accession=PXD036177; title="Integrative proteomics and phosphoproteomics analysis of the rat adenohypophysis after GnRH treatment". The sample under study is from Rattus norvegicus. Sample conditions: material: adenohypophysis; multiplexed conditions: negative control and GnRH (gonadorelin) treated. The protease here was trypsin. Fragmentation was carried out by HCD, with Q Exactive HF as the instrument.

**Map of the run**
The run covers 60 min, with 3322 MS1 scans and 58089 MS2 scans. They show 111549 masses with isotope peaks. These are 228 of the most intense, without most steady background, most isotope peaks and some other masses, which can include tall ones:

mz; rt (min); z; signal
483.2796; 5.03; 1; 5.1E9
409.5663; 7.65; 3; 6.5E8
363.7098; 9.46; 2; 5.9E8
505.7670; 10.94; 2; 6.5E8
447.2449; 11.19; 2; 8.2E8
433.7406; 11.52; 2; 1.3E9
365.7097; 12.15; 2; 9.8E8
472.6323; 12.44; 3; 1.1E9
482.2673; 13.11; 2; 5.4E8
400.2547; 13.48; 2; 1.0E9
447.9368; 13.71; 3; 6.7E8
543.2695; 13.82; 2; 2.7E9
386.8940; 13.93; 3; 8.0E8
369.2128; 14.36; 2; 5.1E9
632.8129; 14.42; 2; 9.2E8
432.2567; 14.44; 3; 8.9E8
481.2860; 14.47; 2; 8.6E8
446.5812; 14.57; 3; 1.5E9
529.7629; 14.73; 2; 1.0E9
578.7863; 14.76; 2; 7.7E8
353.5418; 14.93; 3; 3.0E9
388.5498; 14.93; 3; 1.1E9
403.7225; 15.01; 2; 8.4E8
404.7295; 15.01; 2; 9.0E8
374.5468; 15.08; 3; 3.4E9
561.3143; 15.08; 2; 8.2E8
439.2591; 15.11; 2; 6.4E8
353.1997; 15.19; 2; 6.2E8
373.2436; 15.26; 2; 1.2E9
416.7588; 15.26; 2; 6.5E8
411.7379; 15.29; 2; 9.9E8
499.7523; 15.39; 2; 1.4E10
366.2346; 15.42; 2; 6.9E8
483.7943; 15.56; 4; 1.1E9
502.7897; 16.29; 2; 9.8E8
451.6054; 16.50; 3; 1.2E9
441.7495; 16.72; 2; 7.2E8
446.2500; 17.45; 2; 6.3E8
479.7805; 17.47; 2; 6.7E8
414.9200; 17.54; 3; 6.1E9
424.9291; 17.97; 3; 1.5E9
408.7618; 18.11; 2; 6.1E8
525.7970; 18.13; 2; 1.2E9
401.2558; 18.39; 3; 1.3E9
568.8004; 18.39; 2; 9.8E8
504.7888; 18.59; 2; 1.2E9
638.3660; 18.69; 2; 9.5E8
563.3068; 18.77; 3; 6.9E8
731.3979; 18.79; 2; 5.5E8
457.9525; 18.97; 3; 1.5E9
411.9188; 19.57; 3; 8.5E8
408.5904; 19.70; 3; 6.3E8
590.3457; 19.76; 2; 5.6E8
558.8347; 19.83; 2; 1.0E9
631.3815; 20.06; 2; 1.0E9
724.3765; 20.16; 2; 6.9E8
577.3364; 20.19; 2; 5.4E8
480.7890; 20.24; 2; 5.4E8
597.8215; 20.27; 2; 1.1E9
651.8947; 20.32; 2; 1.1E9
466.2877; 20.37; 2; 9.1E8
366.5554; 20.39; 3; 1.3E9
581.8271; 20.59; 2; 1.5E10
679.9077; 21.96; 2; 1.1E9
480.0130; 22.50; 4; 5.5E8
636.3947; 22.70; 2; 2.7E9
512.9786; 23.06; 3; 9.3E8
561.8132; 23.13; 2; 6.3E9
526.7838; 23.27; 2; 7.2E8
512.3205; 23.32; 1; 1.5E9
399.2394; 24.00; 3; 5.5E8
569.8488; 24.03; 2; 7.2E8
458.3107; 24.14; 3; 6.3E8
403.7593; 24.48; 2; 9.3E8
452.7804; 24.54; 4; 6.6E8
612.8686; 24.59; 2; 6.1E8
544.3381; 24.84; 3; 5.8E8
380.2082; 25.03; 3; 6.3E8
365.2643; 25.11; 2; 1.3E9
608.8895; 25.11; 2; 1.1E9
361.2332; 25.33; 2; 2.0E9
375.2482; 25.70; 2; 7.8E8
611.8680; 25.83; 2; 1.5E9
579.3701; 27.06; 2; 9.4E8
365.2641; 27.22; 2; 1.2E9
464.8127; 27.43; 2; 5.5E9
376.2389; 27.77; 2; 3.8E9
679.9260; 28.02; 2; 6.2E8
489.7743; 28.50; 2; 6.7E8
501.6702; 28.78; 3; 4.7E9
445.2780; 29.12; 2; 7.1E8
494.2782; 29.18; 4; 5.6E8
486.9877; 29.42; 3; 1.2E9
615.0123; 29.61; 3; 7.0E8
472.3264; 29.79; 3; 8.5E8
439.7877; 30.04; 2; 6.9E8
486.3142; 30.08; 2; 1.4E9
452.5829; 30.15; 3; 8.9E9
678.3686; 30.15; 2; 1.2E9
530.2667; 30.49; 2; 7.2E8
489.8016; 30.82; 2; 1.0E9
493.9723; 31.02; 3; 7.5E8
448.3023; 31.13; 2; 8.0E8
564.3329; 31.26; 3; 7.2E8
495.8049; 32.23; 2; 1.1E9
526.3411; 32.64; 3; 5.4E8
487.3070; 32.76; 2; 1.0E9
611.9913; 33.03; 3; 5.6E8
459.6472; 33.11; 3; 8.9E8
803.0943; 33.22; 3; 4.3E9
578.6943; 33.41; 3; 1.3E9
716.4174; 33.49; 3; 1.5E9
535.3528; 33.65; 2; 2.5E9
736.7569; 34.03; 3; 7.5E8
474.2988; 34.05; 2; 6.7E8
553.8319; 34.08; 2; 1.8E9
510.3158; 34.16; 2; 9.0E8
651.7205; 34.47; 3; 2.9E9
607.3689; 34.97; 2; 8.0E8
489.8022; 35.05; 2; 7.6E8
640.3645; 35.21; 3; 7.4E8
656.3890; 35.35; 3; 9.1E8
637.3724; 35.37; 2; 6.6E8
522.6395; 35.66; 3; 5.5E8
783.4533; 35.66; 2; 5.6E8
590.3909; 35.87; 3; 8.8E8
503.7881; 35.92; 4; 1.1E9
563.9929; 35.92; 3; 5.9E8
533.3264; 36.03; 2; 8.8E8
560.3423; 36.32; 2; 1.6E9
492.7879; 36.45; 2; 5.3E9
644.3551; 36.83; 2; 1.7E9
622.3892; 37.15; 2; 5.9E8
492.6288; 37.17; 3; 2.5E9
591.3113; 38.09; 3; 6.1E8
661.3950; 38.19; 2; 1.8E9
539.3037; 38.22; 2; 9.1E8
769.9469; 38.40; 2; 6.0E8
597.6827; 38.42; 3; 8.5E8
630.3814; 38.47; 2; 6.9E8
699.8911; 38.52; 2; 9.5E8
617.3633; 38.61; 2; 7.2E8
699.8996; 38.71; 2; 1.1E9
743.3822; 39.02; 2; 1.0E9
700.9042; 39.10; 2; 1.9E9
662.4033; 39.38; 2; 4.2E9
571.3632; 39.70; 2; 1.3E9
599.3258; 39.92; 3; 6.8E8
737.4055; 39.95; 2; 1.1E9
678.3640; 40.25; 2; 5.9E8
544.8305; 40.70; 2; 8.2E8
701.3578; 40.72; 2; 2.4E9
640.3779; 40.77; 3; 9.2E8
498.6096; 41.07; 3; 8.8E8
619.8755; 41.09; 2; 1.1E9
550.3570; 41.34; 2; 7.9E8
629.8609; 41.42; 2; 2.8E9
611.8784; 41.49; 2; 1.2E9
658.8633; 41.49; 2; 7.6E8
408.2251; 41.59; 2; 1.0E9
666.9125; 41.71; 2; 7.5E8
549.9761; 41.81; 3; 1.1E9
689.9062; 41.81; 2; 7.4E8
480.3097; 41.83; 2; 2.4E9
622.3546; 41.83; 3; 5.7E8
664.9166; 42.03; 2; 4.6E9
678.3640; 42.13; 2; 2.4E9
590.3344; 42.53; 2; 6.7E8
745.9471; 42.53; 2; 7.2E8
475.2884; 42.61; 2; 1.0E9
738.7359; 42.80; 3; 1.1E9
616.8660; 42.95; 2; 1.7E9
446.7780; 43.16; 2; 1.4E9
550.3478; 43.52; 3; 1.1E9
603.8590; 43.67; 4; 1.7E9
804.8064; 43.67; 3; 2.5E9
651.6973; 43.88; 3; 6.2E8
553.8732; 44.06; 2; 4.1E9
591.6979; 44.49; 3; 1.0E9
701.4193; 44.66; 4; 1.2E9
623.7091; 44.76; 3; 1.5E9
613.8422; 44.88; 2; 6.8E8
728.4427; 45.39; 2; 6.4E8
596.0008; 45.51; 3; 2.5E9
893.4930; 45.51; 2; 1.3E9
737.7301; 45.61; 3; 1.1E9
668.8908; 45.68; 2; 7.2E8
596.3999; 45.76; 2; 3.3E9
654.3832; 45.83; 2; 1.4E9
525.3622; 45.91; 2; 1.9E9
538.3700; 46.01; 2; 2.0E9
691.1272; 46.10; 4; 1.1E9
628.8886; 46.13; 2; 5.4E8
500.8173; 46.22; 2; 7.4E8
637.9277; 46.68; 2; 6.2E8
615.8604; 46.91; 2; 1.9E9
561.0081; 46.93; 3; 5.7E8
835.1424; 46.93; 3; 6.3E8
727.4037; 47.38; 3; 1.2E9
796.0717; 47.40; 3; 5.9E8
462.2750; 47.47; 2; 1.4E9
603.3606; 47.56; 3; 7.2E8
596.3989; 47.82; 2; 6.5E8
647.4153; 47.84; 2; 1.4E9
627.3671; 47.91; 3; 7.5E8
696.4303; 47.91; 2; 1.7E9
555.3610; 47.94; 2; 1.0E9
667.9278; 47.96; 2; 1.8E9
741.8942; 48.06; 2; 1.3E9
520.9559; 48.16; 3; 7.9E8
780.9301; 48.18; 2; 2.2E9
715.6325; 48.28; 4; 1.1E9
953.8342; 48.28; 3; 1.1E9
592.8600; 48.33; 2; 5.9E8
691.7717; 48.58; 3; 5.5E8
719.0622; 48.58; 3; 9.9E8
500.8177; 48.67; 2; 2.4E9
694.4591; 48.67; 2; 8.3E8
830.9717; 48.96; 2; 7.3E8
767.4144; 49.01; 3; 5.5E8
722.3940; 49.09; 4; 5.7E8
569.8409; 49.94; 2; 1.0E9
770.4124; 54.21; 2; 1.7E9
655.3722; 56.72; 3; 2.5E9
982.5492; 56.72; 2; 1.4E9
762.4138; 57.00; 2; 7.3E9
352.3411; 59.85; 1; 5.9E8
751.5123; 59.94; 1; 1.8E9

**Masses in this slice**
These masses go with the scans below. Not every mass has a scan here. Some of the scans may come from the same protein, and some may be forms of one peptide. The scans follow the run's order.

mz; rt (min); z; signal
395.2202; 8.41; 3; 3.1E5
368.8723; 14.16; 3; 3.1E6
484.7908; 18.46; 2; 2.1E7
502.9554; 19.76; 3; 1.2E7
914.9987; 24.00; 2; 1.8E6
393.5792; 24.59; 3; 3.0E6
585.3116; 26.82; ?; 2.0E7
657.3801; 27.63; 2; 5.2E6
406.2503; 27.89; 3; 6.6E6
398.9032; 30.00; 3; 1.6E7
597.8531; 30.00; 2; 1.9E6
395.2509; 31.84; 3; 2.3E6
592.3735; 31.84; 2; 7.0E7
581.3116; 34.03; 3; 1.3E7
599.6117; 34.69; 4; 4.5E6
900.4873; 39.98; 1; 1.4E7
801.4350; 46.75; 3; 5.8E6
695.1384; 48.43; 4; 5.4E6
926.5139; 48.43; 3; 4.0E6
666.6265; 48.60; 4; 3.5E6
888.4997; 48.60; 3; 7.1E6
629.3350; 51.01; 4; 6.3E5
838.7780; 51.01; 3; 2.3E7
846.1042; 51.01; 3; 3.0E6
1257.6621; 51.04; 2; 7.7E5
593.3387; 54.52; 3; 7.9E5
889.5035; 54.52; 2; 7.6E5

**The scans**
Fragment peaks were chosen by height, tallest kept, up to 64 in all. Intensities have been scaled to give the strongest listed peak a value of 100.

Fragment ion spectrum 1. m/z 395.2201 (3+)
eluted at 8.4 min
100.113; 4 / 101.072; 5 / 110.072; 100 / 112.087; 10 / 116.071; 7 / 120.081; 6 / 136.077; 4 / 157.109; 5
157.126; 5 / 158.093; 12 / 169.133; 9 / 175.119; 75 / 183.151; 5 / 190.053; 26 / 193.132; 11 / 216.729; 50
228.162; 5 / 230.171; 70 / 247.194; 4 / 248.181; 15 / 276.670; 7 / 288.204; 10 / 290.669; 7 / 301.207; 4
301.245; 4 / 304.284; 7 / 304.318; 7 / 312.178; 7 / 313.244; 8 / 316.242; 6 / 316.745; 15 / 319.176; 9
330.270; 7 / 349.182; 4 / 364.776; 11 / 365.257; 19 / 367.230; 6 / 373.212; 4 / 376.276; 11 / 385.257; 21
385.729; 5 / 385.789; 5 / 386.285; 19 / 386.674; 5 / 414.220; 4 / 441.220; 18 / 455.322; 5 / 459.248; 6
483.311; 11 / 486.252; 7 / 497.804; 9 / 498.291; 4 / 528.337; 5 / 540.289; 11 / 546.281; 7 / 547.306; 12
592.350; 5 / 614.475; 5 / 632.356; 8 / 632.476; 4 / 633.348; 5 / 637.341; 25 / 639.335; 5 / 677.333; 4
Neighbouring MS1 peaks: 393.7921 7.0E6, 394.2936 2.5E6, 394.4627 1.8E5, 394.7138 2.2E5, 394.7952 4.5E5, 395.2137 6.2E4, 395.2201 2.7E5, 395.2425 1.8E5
Assignment: [+42.0106]-M[+15.9949]K[+229.1629]PVHER
Confidence: 0.95
From: Ataxin 1 like (Atxn1l, D3ZBC4)
Ion assignments:
175.119,y1
441.220,y3
540.289,y4
637.341,y5
319.176,y5²⁺
497.804,y6²⁺
190.053,b1
547.306,b2
157.109,y1-H2O
158.093,y1-NH3
483.311,b2-CH4SO
110.072,H immonium
112.087,R-NH3 immonium
230.171,whole tag

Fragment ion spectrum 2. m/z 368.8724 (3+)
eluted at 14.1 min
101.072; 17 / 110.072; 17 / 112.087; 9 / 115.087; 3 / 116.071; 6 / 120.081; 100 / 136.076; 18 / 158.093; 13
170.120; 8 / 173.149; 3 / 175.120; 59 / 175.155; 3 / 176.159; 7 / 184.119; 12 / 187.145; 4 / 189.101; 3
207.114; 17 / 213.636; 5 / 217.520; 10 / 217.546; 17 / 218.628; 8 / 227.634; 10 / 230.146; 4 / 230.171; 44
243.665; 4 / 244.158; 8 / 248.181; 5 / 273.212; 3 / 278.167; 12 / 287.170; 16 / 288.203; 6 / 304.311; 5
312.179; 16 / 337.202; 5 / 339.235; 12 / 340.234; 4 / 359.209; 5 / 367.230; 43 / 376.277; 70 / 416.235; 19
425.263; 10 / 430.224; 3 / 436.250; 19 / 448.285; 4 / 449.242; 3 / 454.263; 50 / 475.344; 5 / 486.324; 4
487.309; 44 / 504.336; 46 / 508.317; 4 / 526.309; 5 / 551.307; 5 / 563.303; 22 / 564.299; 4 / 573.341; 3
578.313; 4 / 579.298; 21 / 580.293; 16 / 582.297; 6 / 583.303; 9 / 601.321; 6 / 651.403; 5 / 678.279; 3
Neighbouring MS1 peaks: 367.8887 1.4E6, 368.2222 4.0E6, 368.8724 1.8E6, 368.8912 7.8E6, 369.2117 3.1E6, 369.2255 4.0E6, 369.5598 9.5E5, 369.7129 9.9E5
Assignment: [+229.1629]-EGYTLHR
Confidence: 0.95
From: Pyridoxal phosphate phosphatase PHOSPHO2 (Phospho2, Q66HC4)
Ion assignments:
175.120,y1
312.179,y2
425.263,y3
526.309,y4
359.209,b1
416.235,b2
579.298,b3
158.093,y1-NH3
551.307,a3
110.072,H immonium
112.087,R-NH3 immonium
136.076,Y immonium
230.171,whole tag

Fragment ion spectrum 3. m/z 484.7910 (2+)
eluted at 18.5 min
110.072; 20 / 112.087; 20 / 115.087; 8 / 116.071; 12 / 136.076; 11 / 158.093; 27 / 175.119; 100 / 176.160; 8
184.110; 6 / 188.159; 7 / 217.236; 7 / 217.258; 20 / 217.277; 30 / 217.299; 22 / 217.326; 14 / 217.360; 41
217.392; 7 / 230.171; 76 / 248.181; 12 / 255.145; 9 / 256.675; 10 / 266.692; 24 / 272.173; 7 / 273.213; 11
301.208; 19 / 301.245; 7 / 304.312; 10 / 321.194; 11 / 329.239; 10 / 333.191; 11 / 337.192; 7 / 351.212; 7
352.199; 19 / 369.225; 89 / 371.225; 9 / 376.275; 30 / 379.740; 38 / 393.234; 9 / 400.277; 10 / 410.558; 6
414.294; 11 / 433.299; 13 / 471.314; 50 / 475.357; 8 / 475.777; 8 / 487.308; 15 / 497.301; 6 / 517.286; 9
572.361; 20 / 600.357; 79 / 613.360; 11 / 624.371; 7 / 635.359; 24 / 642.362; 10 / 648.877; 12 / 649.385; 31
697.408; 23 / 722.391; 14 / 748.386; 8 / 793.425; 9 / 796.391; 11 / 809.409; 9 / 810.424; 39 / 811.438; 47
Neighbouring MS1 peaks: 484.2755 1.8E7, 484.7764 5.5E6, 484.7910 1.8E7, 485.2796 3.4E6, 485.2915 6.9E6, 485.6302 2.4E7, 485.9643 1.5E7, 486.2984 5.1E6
Assignment: [+229.1629]-ALGEPPR
Confidence: 0.95
From: Small ribosomal subunit protein mS31 (Mrps31, B0BN56)
Ion assignments:
175.119,y1
272.173,y2
369.225,y3
301.208,b1
414.294,b2
471.314,b3
600.357,b4
697.408,b5
158.093,y1-NH3
255.145,y2-NH3
351.212,y3-H2O
352.199,y3-NH3
273.213,a1
572.361,a4
112.087,R-NH3 immonium
230.171,whole tag

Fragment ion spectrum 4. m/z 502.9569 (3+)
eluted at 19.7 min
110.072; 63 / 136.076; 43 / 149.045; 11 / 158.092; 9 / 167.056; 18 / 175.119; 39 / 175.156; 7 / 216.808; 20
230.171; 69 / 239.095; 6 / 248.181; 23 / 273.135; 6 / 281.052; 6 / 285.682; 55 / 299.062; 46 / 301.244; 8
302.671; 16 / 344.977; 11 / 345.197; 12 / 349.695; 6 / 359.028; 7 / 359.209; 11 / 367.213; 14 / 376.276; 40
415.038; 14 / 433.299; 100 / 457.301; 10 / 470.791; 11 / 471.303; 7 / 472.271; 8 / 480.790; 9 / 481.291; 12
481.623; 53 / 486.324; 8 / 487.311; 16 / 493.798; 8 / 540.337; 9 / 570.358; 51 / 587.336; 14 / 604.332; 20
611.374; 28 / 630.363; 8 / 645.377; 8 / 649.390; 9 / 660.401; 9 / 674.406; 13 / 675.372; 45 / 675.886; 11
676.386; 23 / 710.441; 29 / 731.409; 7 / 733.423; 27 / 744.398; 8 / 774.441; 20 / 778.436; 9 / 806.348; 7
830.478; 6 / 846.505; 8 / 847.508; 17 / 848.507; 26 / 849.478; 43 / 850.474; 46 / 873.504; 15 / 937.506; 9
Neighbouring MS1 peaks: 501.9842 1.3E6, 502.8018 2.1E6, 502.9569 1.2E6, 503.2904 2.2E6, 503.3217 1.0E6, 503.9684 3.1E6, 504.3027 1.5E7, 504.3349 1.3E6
Assignment: [+229.1629]-VAGM[+15.9949]AVYHGK[+229.1629]
Confidence: 0.99
From: E3 ubiquitin-protein ligase NEDD4 (Nedd4, Q62940)
Ion assignments:
376.276,y1
433.299,y2
570.358,y3
285.682,y3²⁺
733.423,y4
367.213,y4²⁺
457.301,b3
604.332,b4
675.372,b5
774.441,b6
937.506,b7
540.337,b4-CH4SO
611.374,b5-CH4SO
710.441,b6-CH4SO
873.504,b7-CH4SO
301.244,a1
481.623,precursor-CH4SO³⁺
110.072,H immonium
136.076,Y immonium
230.171,whole tag

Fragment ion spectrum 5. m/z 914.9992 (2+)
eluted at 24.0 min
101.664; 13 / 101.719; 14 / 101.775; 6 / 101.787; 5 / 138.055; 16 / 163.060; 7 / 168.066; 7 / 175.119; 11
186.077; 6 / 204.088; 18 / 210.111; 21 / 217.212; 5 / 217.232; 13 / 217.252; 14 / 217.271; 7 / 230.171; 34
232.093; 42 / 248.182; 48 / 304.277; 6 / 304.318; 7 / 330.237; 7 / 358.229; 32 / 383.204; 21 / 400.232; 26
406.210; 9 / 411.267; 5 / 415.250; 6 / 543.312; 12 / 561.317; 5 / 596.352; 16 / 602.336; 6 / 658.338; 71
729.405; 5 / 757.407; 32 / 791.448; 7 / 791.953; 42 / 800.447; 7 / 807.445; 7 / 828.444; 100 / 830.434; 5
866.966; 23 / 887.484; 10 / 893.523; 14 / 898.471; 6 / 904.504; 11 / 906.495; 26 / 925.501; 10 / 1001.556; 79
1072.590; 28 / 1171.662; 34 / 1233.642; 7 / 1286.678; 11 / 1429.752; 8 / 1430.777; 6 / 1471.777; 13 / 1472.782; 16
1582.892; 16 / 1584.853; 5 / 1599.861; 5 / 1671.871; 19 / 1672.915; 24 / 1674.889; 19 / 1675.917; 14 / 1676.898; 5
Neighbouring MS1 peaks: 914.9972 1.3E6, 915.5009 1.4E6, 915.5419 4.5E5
Assignment: [+229.1629]-QGQDVAPPPNPVPQR
Confidence: 0.99
From: a variant or close relative of Microtubule-associated protein RP/EB family member 3 (Mapre3, Q5XIT1)
Ion assignments:
175.119,y1
400.232,y3
596.352,y5
807.445,y7
904.504,y8
1001.556,y9
1072.590,y10
1171.662,y11
1286.678,y12
1471.777,y14
358.229,b1
415.250,b2
543.312,b3
658.338,b4
757.407,b5
828.444,b6
925.501,b7
1233.642,b10
383.204,y3-NH3
887.484,y8-NH3
330.237,a1
800.447,a6
906.495,precursor-NH3²⁺
406.210,int. PPPN
230.171,whole tag
1472.782,y14 M+1

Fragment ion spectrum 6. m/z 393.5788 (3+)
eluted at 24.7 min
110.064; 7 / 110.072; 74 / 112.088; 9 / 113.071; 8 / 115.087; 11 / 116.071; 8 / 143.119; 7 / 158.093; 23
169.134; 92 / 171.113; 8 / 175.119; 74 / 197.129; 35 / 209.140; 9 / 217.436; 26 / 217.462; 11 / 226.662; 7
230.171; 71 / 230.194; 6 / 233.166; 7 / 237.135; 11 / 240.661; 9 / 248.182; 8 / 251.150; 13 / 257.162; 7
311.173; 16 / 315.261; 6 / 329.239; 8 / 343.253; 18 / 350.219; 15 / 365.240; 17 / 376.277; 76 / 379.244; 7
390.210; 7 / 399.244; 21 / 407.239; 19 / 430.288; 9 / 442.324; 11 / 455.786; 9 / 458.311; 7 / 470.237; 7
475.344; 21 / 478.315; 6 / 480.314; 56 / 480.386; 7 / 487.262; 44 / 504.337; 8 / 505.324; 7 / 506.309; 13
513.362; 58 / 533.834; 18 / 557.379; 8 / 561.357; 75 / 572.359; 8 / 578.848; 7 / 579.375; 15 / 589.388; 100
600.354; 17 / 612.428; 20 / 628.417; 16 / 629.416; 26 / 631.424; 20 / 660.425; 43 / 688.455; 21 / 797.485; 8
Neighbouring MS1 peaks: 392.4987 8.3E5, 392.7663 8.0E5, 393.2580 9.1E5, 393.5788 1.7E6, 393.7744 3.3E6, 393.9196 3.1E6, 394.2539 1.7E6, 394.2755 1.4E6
Assignment: [+229.1629]-IHVLPTNR
Confidence: 0.99
From: KAT8 regulatory NSL complex subunit 2 (Kansl2, Q6AY70)
Ion assignments:
175.119,y1
390.210,y3
487.262,y4
343.253,b1
480.314,b2
240.661,b2²⁺
158.093,y1-NH3
470.237,y4-NH3
315.261,a1
350.219,int. HVL
110.072,H immonium
112.088,R-NH3 immonium
230.171,whole tag

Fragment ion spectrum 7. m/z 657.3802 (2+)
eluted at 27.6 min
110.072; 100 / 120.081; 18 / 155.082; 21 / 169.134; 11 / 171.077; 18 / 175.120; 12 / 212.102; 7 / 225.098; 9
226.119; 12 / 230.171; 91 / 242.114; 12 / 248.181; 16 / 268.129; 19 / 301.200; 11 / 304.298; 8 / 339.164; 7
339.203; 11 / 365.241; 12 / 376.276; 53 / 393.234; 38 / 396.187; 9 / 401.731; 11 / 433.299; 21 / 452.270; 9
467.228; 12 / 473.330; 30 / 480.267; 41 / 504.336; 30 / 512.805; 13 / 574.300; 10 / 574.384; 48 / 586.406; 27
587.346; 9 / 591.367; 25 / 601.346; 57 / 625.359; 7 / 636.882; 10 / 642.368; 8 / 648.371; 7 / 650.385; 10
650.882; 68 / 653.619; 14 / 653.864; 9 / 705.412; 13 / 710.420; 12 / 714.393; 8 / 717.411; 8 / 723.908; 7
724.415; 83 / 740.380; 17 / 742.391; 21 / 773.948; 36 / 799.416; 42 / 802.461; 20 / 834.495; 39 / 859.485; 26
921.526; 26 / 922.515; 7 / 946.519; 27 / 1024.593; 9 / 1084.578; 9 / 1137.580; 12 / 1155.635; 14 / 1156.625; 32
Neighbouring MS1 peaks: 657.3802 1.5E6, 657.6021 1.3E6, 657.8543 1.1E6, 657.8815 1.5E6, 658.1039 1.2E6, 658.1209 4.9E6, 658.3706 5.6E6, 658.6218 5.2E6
Assignment: [+229.1629]-YSIM[+15.9949]PTK[+229.1629]
Confidence: 0.40
Alternatives: anything else, probability 0.60
From: Cilia- and flagella-associated protein 91 (Cfap91, D3ZBC9), if the peptide is right
Ion assignments:
376.276,y1
834.495,y5
921.526,y6
393.234,b1
480.267,b2
740.380,b4
365.241,a1
452.270,a2
648.371,precursor-H2O²⁺
230.171,whole tag

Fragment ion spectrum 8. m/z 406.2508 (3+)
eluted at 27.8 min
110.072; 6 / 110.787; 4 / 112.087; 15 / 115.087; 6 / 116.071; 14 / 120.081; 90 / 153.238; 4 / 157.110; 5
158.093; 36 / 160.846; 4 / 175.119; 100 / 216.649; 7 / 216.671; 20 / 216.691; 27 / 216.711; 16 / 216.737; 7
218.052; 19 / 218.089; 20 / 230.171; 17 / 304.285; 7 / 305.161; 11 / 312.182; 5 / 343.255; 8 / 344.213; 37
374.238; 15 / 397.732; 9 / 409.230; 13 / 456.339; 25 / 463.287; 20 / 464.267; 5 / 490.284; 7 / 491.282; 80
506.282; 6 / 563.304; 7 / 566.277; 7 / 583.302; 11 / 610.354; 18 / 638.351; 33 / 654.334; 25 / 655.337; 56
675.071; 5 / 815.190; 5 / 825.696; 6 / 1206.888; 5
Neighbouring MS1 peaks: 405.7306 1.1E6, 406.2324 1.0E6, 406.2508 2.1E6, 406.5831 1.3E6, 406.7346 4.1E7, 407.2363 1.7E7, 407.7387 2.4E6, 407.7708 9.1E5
Assignment: [+229.1629]-LLPTGPPHR
Confidence: 0.99
From: Palmitoyltransferase ZDHHC5 (Zdhhc5, Q2THW7)
Ion assignments:
175.119,y1
312.182,y2
409.230,y3
506.282,y4
563.304,y5
343.255,b1
456.339,b2
157.110,y1-H2O
158.093,y1-NH3
110.072,H immonium
112.087,R-NH3 immonium
230.171,whole tag

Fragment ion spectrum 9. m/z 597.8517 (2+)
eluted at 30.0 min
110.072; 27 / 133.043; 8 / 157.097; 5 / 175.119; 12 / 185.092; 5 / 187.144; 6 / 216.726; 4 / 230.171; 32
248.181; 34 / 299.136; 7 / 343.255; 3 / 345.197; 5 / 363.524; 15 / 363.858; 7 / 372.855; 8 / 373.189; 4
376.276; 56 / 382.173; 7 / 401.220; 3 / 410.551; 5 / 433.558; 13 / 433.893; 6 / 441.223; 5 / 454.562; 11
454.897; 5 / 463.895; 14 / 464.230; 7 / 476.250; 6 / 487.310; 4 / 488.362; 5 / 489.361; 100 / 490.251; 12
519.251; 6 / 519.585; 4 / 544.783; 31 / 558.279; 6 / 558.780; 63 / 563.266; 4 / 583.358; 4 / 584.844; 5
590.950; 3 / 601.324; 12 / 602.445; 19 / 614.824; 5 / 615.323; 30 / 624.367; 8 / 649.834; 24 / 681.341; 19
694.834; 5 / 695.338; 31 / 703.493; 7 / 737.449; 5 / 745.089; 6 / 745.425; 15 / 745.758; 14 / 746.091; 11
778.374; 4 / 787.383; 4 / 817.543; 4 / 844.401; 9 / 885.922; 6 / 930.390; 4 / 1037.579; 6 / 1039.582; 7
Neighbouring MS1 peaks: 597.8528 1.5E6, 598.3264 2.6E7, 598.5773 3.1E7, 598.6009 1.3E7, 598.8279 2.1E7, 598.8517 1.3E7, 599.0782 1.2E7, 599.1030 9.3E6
Assignment: [+229.1629]-SVAHLPWR
Confidence: 0.90
From: CLPTM1 regulator of GABA type A receptor forward trafficking (Clptm1, A0ABK0M049)
Ion assignments:
175.119,y1
487.310,b3
624.367,b4
737.449,b5
441.223,y3-NH3
110.072,H immonium
230.171,whole tag

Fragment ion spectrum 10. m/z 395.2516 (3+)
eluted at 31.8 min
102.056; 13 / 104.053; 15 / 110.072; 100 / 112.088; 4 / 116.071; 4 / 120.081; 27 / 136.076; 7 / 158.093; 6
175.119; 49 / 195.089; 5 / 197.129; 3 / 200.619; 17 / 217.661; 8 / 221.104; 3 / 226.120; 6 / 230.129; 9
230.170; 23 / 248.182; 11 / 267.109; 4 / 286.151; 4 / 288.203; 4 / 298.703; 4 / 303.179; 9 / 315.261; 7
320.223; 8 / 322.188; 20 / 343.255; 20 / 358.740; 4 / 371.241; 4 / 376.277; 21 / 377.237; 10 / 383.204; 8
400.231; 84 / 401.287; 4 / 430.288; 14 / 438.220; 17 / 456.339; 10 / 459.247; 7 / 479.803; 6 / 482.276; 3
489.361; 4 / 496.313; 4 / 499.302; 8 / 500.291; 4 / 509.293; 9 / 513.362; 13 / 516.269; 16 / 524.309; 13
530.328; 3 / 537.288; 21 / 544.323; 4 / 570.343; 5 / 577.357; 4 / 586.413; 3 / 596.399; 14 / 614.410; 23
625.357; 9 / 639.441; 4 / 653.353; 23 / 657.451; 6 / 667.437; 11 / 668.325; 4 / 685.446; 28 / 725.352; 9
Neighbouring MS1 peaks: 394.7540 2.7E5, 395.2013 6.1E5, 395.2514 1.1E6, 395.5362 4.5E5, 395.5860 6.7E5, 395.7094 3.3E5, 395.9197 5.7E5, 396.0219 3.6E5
Assignment: [+229.1629]-LIGTAVPQR
Confidence: 0.99
From: Microtubule-associated protein RP/EB family member 3 (Mapre3, Q5XIT1)
Ion assignments:
175.119,y1
303.179,y2
400.231,y3
200.619,y3²⁺
499.302,y4
570.343,y5
343.255,b1
456.339,b2
513.362,b3
614.410,b4
685.446,b5
158.093,y1-NH3
286.151,y2-NH3
383.204,y3-NH3
482.276,y4-NH3
596.399,b4-H2O
667.437,b5-H2O
315.261,a1
586.413,a4
657.451,a5
112.088,R-NH3 immonium
230.170,whole tag

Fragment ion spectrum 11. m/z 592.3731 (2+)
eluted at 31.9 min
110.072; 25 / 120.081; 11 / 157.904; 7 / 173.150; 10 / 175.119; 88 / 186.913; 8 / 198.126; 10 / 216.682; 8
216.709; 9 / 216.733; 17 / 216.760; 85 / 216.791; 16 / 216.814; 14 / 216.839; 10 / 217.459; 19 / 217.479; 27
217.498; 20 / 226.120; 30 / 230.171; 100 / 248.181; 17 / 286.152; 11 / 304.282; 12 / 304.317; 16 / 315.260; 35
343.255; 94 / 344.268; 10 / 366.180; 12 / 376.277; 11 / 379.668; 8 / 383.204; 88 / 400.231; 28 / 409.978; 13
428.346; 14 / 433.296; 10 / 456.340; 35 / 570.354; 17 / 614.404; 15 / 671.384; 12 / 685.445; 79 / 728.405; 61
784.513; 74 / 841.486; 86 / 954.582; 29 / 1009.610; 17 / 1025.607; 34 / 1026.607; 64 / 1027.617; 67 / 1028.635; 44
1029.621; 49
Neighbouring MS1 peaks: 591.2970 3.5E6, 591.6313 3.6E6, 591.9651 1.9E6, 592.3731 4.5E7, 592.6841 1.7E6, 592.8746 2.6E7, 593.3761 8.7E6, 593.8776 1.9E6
The same neutral mass as scan 10, in a different charge state and at about the same time. The peaks in common include scan 10's b1, b2, b4, b5, y1 and y3.
Assignment: [+229.1629]-LIGTAVPQR
Confidence: 0.99
From: Microtubule-associated protein RP/EB family member 3 (Mapre3, Q5XIT1)
Ion assignments:
175.119,y1
400.231,y3
671.384,y6
728.405,y7
841.486,y8
343.255,b1
456.340,b2
614.404,b4
685.445,b5
784.513,b6
286.152,y2-NH3
383.204,y3-NH3
315.260,a1
428.346,a2
198.126,int. PQ-CO
226.120,int. PQ
230.171,whole tag

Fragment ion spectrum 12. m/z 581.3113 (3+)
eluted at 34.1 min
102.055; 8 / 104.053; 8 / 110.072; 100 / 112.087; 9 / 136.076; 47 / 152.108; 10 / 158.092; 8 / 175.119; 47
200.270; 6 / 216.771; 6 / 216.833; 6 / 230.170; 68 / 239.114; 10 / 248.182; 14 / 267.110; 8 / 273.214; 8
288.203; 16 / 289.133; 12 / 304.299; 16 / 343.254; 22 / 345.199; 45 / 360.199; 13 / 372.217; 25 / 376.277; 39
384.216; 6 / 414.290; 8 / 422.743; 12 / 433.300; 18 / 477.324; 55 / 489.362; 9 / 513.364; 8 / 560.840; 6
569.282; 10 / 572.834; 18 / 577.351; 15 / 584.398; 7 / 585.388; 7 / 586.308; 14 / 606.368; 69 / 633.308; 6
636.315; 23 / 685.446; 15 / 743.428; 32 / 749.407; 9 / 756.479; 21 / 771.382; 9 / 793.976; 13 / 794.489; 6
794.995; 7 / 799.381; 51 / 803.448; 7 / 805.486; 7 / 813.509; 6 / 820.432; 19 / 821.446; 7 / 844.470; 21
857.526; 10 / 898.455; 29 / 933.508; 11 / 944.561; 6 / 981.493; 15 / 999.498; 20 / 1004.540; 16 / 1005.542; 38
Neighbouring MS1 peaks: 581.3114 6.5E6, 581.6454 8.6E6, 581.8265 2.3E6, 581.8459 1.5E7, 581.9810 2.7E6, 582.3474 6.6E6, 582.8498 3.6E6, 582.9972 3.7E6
Assignment: [+229.1629]-N[+0.9840]FGSYVTHETK[+229.1629]
Confidence: 0.99
From: Dynein light chain 1, cytoplasmic (Dynll1, P63170) (or a close relative)
Ion assignments:
376.277,y1
477.324,y2
606.368,y3
743.428,y4
372.217,y4²⁺
844.470,y5
422.743,y5²⁺
345.199,b1
636.315,b4
799.381,b5
898.455,b6
999.498,b7
633.308,b9²⁺
981.493,b7-H2O
239.114,int. TH
267.110,int. HE
102.055,E immonium
110.072,H immonium
136.076,Y immonium
230.170,whole tag

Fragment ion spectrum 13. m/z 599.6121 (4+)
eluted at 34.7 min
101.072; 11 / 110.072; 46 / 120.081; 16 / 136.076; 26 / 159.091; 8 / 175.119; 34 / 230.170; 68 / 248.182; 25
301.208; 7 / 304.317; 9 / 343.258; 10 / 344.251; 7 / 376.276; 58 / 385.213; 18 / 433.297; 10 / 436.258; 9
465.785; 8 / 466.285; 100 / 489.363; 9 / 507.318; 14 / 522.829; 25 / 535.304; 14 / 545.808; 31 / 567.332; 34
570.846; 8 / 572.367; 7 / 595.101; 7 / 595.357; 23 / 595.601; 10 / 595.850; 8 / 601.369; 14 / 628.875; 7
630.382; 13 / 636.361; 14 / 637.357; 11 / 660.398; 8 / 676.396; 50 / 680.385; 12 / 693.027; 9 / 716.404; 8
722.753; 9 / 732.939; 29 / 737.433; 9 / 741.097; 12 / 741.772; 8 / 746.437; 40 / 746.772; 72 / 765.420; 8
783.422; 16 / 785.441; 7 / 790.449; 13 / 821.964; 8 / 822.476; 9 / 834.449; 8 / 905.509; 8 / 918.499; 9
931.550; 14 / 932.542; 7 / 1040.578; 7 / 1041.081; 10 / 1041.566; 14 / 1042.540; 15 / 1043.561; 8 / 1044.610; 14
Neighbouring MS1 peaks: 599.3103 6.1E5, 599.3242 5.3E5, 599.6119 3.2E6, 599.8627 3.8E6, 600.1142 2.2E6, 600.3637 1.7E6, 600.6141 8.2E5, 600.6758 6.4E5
Assignment: [+229.1629]-K[+229.1629]QTDIPNK[+229.1629]FEMK[+229.1629]
Confidence: 0.99
From: E3 ubiquitin-protein ligase NEDD4 (Nedd4, Q62940)
Ion assignments:
376.276,y1
507.318,y2
636.361,y3
783.422,y4
570.846,y5²⁺
676.396,y7²⁺
732.939,y8²⁺
790.449,y9²⁺
466.285,b4²⁺
522.829,b5²⁺
630.382,b10³⁺
765.420,y4-H2O
595.101,precursor-H2O⁴⁺
595.357,precursor-NH3⁴⁺
101.072,Q immonium
120.081,F immonium
230.170,whole tag

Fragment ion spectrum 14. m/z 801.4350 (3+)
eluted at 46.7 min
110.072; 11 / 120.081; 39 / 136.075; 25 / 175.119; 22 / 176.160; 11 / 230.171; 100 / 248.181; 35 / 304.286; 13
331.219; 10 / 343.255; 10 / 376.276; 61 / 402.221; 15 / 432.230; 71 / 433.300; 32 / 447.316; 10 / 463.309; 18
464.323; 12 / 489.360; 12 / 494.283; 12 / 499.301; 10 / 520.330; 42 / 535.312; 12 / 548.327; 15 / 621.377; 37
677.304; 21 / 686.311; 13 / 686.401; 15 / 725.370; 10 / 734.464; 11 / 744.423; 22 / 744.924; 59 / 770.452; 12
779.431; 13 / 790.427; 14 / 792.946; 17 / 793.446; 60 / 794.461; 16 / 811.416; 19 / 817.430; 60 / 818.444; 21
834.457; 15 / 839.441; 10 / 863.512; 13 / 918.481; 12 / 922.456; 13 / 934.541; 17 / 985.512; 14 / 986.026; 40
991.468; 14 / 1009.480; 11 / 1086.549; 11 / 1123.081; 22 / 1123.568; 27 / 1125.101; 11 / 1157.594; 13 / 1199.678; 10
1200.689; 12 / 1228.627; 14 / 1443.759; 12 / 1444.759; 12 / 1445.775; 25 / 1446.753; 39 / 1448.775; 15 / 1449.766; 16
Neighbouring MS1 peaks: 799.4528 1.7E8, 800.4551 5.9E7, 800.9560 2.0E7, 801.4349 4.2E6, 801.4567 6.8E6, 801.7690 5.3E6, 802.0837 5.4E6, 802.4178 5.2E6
Assignment: [+229.1629]-SDPFLEFYK[+229.1629]PGDDGK[+229.1629]
Confidence: 0.99
From: Copine-2 (Cpne2, F1M1L9)
Ion assignments:
376.276,y1
433.300,y2
548.327,y3
817.430,y6
986.026,y13²⁺
432.230,b2
918.481,b6
1228.627,b8
793.446,b9²⁺
985.512,b13²⁺
120.081,F immonium
136.075,Y immonium
230.171,whole tag
Likely also present: [+229.1629]-TYPDTDSFNTVAEITGSK[+229.1629], charge 3, m/z 802.08; its peaks: y2 463.309, b2 494.283, y3 520.330, y4 621.377, y5 734.464, y6 863.512, y7 934.541

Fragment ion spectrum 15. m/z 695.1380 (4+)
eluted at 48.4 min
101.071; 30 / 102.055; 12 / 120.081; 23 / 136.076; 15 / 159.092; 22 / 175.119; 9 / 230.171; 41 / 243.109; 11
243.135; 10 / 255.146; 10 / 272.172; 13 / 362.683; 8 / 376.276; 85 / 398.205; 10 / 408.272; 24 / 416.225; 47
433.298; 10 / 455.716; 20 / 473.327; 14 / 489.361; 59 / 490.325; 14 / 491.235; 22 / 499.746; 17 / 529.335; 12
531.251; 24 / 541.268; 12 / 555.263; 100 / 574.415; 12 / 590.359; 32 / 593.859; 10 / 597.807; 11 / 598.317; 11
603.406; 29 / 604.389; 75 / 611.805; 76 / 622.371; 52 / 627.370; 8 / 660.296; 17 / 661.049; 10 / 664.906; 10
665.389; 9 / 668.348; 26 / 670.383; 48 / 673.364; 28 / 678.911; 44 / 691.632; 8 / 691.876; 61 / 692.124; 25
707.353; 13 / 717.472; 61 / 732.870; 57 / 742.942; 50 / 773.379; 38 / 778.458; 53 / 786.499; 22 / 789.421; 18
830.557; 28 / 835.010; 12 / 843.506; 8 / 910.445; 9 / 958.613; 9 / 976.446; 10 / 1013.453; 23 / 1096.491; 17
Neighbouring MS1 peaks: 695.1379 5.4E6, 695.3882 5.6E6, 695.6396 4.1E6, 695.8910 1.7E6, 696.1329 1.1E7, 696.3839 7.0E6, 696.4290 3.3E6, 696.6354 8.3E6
Assignment: [+229.1629]-NGGHEADAQILELNQQLLDLK[+229.1629]
Confidence: 0.99
From: Microtubule-associated protein RP/EB family member 3 (Mapre3, Q5XIT1)
Ion assignments:
376.276,y1
489.361,y2
604.389,y3
717.472,y4
830.557,y5
958.613,y6
835.010,y12²⁺
362.683,b5²⁺
398.205,b6²⁺
455.716,b7²⁺
491.235,b8²⁺
555.263,b9²⁺
611.805,b10²⁺
668.348,b11²⁺
732.870,b12²⁺
243.109,int. NQ
243.135,int. LE
101.071,Q immonium
102.055,E immonium
230.171,whole tag

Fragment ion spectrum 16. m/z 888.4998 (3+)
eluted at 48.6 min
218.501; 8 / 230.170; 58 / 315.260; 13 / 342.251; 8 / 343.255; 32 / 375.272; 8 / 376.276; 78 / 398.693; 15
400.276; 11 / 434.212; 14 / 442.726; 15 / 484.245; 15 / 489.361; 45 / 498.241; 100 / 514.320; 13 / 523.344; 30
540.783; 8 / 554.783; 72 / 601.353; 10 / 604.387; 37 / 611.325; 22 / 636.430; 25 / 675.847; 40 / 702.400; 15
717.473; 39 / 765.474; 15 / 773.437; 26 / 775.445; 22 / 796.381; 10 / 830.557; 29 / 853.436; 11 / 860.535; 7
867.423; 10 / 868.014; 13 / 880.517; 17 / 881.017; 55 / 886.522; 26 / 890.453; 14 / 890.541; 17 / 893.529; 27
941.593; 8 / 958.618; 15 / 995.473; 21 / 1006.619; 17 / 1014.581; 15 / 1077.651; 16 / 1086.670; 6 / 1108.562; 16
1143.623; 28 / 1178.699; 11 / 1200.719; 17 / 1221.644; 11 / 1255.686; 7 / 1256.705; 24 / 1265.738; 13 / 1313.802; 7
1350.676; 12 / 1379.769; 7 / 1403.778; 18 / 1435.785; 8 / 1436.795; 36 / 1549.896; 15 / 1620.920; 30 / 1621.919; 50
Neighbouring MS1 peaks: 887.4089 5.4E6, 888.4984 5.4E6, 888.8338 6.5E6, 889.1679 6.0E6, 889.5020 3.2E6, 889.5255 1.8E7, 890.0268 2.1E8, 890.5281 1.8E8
Against scan 15, the neutral mass is about 114.05 Da lighter. Shared peaks include that scan's y1, y2, y3, y4, y5 and y6. Shifted by that mass, divided by the ion's charge: that scan's b7²⁺ to 398.693 (b6²⁺ here), b8²⁺ to 434.212 (b7²⁺ here), b9²⁺ to 498.241 (b8²⁺ here), b10²⁺ to 554.783 (b9²⁺ here), b11²⁺ to 611.325 (b10²⁺ here).
Assignment: [+229.1629]-GGHEADAQILELNQQLLDLK[+229.1629]
Confidence: 0.99
From: Microtubule-associated protein RP/EB family member 3 (Mapre3, Q5XIT1)
Ion assignments:
376.276,y1
489.361,y2
604.387,y3
717.473,y4
830.557,y5
958.618,y6
1086.670,y7
1200.719,y8
1313.802,y9
796.381,b6
398.693,b6²⁺
867.423,b7
434.212,b7²⁺
995.473,b8
498.241,b8²⁺
1108.562,b9
554.783,b9²⁺
1221.644,b10
611.325,b10²⁺
1350.676,b11
675.847,b11²⁺
853.436,b14²⁺
941.593,y6-NH3
230.170,whole tag

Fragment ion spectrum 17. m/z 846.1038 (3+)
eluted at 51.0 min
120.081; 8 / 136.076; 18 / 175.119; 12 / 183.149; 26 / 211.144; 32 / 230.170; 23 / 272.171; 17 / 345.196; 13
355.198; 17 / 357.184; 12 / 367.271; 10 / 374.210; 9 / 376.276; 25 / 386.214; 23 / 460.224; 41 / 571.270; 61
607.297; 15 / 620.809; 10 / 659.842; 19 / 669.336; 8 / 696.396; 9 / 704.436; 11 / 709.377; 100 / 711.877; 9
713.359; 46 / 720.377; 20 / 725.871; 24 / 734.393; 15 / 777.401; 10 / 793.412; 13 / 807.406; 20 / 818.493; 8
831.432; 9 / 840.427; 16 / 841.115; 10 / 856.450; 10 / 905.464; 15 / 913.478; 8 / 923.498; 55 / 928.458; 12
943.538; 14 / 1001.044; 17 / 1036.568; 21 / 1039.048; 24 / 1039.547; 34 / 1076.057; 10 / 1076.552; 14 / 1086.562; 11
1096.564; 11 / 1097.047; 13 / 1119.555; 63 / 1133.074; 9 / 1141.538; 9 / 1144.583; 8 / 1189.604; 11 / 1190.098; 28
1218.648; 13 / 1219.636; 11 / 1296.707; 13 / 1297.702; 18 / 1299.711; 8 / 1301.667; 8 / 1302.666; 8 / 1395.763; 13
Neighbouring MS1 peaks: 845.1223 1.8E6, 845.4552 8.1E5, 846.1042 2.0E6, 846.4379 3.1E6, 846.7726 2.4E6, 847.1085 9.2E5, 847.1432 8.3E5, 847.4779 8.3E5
Assignment: [+229.1629]-DDFLGQVDVPLYPLPTENPR, carrying a sodium ion in place of a proton (+21.982 Da) at an undetermined site
Confidence: 0.90
From: E3 ubiquitin-protein ligase NEDD4 (Nedd4, Q62940)
Ion assignments:
175.119,y1
272.171,y2
386.214,y3
713.359,y6
357.184,y6²⁺
923.498,y8
1086.562,y9
1296.707,y11
1395.763,y12
1039.048,y18²⁺
1096.564,y19²⁺
345.196,b1
460.224,b2
607.297,b3
720.377,b4
777.401,b5
905.464,b6
1141.538,b8
807.406,y14-H2O²⁺
840.427,precursor-NH3³⁺
374.210,int. PLY
120.081,F immonium
136.076,Y immonium
230.170,whole tag
1039.547,y18²⁺ M+1
1297.702,y11 M+1

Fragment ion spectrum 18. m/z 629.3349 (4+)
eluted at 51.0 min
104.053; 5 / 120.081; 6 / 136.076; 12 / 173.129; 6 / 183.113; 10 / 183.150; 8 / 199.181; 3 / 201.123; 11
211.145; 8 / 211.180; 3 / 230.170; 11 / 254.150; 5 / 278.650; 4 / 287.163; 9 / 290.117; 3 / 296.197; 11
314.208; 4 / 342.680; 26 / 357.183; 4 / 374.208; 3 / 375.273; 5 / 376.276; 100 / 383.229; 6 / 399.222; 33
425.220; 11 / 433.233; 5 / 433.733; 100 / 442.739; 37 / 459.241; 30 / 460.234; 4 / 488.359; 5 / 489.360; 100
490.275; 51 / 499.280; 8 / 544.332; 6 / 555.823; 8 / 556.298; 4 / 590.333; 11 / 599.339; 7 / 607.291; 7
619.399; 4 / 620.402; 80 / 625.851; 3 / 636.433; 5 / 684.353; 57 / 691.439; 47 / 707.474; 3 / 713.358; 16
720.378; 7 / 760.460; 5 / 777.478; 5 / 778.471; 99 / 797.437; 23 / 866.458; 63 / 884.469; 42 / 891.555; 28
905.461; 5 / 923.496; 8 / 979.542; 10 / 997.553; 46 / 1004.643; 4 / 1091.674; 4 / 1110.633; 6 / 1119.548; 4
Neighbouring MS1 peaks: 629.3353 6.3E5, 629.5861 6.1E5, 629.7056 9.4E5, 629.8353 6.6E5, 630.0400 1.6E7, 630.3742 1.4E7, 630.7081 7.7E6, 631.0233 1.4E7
Relative to scan 17, the neutral mass is about 21.98 Da lighter. Shared peaks include scan 17's b3, b4, b6, y6, y6²⁺ and y8. Shifted by that mass: scan 17's b8 to 1119.548.
Assignment: [+229.1629]-DDFLGQVDVPLYPLPTENPR
Confidence: 0.90
From: E3 ubiquitin-protein ligase NEDD4 (Nedd4, Q62940)
Ion assignments:
713.358,y6
357.183,y6²⁺
923.496,y8
607.291,b3
720.378,b4
905.461,b6
1119.548,b8
120.081,F immonium
136.076,Y immonium
230.170,whole tag
Likely also present: [+229.1629]-NDPQLSLISAMIK[+229.1629], charge 3, m/z 630.04; its peaks: y1 376.276, b2 459.241, y2 489.360, y3 620.402, b4 684.353, y4 691.439, y5 778.471, b5 797.437, b6 884.469, y6 891.555, b7 997.553, y7 1004.643, y8 1091.674, b8 1110.633

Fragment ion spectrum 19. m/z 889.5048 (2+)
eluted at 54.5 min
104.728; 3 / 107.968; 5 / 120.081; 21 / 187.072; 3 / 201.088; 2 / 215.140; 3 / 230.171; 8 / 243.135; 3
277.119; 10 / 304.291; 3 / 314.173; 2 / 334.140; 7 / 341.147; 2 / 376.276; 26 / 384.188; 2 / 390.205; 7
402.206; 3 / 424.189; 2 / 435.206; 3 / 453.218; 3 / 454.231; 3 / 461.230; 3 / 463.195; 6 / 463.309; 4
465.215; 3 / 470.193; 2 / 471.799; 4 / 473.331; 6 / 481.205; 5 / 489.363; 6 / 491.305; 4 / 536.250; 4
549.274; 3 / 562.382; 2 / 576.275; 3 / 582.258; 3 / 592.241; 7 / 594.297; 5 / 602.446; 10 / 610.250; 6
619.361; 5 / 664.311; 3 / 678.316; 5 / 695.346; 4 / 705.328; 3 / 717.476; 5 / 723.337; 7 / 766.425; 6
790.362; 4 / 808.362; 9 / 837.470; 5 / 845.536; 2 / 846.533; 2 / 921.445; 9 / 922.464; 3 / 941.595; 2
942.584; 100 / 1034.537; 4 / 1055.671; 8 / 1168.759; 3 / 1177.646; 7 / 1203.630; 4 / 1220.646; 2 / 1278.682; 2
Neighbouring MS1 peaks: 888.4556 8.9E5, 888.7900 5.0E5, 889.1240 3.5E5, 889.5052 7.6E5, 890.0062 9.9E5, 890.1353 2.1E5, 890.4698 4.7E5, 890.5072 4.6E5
Assignment: EGFFELIPQDLIK[+229.1629]
Confidence: 0.99
From: E3 ubiquitin-protein ligase NEDD4 (Nedd4, Q62940)
Ion assignments:
376.276,y1
489.363,y2
602.446,y3
717.476,y4
845.536,y5
942.584,y6
471.799,y6²⁺
1055.671,y7
1168.759,y8
187.072,b2
334.140,b3
481.205,b4
610.250,b5
723.337,b6
463.195,b4-H2O
592.241,b5-H2O
705.328,b6-H2O
453.218,a4
582.258,a5
695.346,a6
215.140,int. EL-CO
243.135,int. EL
277.119,int. FE
341.147,int. PQD
390.205,int. FEL
424.189,int. FFE
454.231,int. IPQD
120.081,F immonium
230.171,whole tag
846.533,y5 M+1

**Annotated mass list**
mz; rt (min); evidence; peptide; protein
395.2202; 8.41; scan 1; [+42.0106]-M[+15.9949]K[+229.1629]PVHER; Atxn1l
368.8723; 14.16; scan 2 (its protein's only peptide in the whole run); [+229.1629]-EGYTLHR; Phospho2 (rests on one peptide)
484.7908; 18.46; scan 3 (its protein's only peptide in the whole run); [+229.1629]-ALGEPPR; Mrps31 (rests on one peptide)
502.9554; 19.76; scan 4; [+229.1629]-VAGM[+15.9949]AVYHGK[+229.1629]; Nedd4
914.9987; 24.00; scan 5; [+229.1629]-QGQDVAPPPNPVPQR; a variant or close relative of Mapre3
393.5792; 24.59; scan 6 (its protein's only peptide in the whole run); [+229.1629]-IHVLPTNR; Kansl2 (rests on one peptide)
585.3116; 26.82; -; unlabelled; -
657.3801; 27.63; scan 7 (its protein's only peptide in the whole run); [+229.1629]-YSIM[+15.9949]PTK[+229.1629] (only a guess); Cfap91, if the peptide is right (rests on one peptide)
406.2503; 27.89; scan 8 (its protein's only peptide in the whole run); [+229.1629]-LLPTGPPHR; Zdhhc5 (rests on one peptide)
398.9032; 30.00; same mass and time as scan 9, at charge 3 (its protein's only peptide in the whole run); [+229.1629]-SVAHLPWR; Clptm1 (rests on one peptide)
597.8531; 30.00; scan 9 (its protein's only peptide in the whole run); [+229.1629]-SVAHLPWR; Clptm1 (rests on one peptide)
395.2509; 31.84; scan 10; [+229.1629]-LIGTAVPQR; Mapre3
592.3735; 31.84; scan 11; [+229.1629]-LIGTAVPQR; Mapre3
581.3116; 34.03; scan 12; [+229.1629]-N[+0.9840]FGSYVTHETK[+229.1629]; Dynll1 (or a close relative)
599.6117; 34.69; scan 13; [+229.1629]-K[+229.1629]QTDIPNK[+229.1629]FEMK[+229.1629]; Nedd4
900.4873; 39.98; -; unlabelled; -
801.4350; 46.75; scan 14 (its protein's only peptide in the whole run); [+229.1629]-SDPFLEFYK[+229.1629]PGDDGK[+229.1629]; Cpne2 (rests on one peptide)
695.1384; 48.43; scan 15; [+229.1629]-NGGHEADAQILELNQQLLDLK[+229.1629]; Mapre3
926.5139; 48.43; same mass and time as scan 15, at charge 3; [+229.1629]-NGGHEADAQILELNQQLLDLK[+229.1629]; Mapre3
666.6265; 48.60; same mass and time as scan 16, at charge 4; [+229.1629]-GGHEADAQILELNQQLLDLK[+229.1629]; Mapre3
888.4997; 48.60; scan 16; [+229.1629]-GGHEADAQILELNQQLLDLK[+229.1629]; Mapre3
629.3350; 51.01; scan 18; [+229.1629]-DDFLGQVDVPLYPLPTENPR; Nedd4
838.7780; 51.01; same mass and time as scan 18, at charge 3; [+229.1629]-DDFLGQVDVPLYPLPTENPR; Nedd4
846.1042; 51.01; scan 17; [+229.1629]-DDFLGQVDVPLYPLPTENPR plus a sodium ion in place of a proton (+21.982 Da), site not determined; Nedd4
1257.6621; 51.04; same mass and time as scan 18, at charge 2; [+229.1629]-DDFLGQVDVPLYPLPTENPR; Nedd4
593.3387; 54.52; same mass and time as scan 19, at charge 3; EGFFELIPQDLIK[+229.1629]; Nedd4
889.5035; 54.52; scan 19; EGFFELIPQDLIK[+229.1629]; Nedd4

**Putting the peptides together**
- Scans 4, 13, 17, 18 and 19: 4 peptides of E3 ubiquitin-protein ligase NEDD4 (Nedd4, Q62940). These scans cover residues 156-175, 521-532, 628-637 and 741-753 of its 887 residues.
- Scans 5, 10, 11, 15 and 16: 4 peptides of Microtubule-associated protein RP/EB family member 3 (Mapre3, Q5XIT1) or of its close relatives.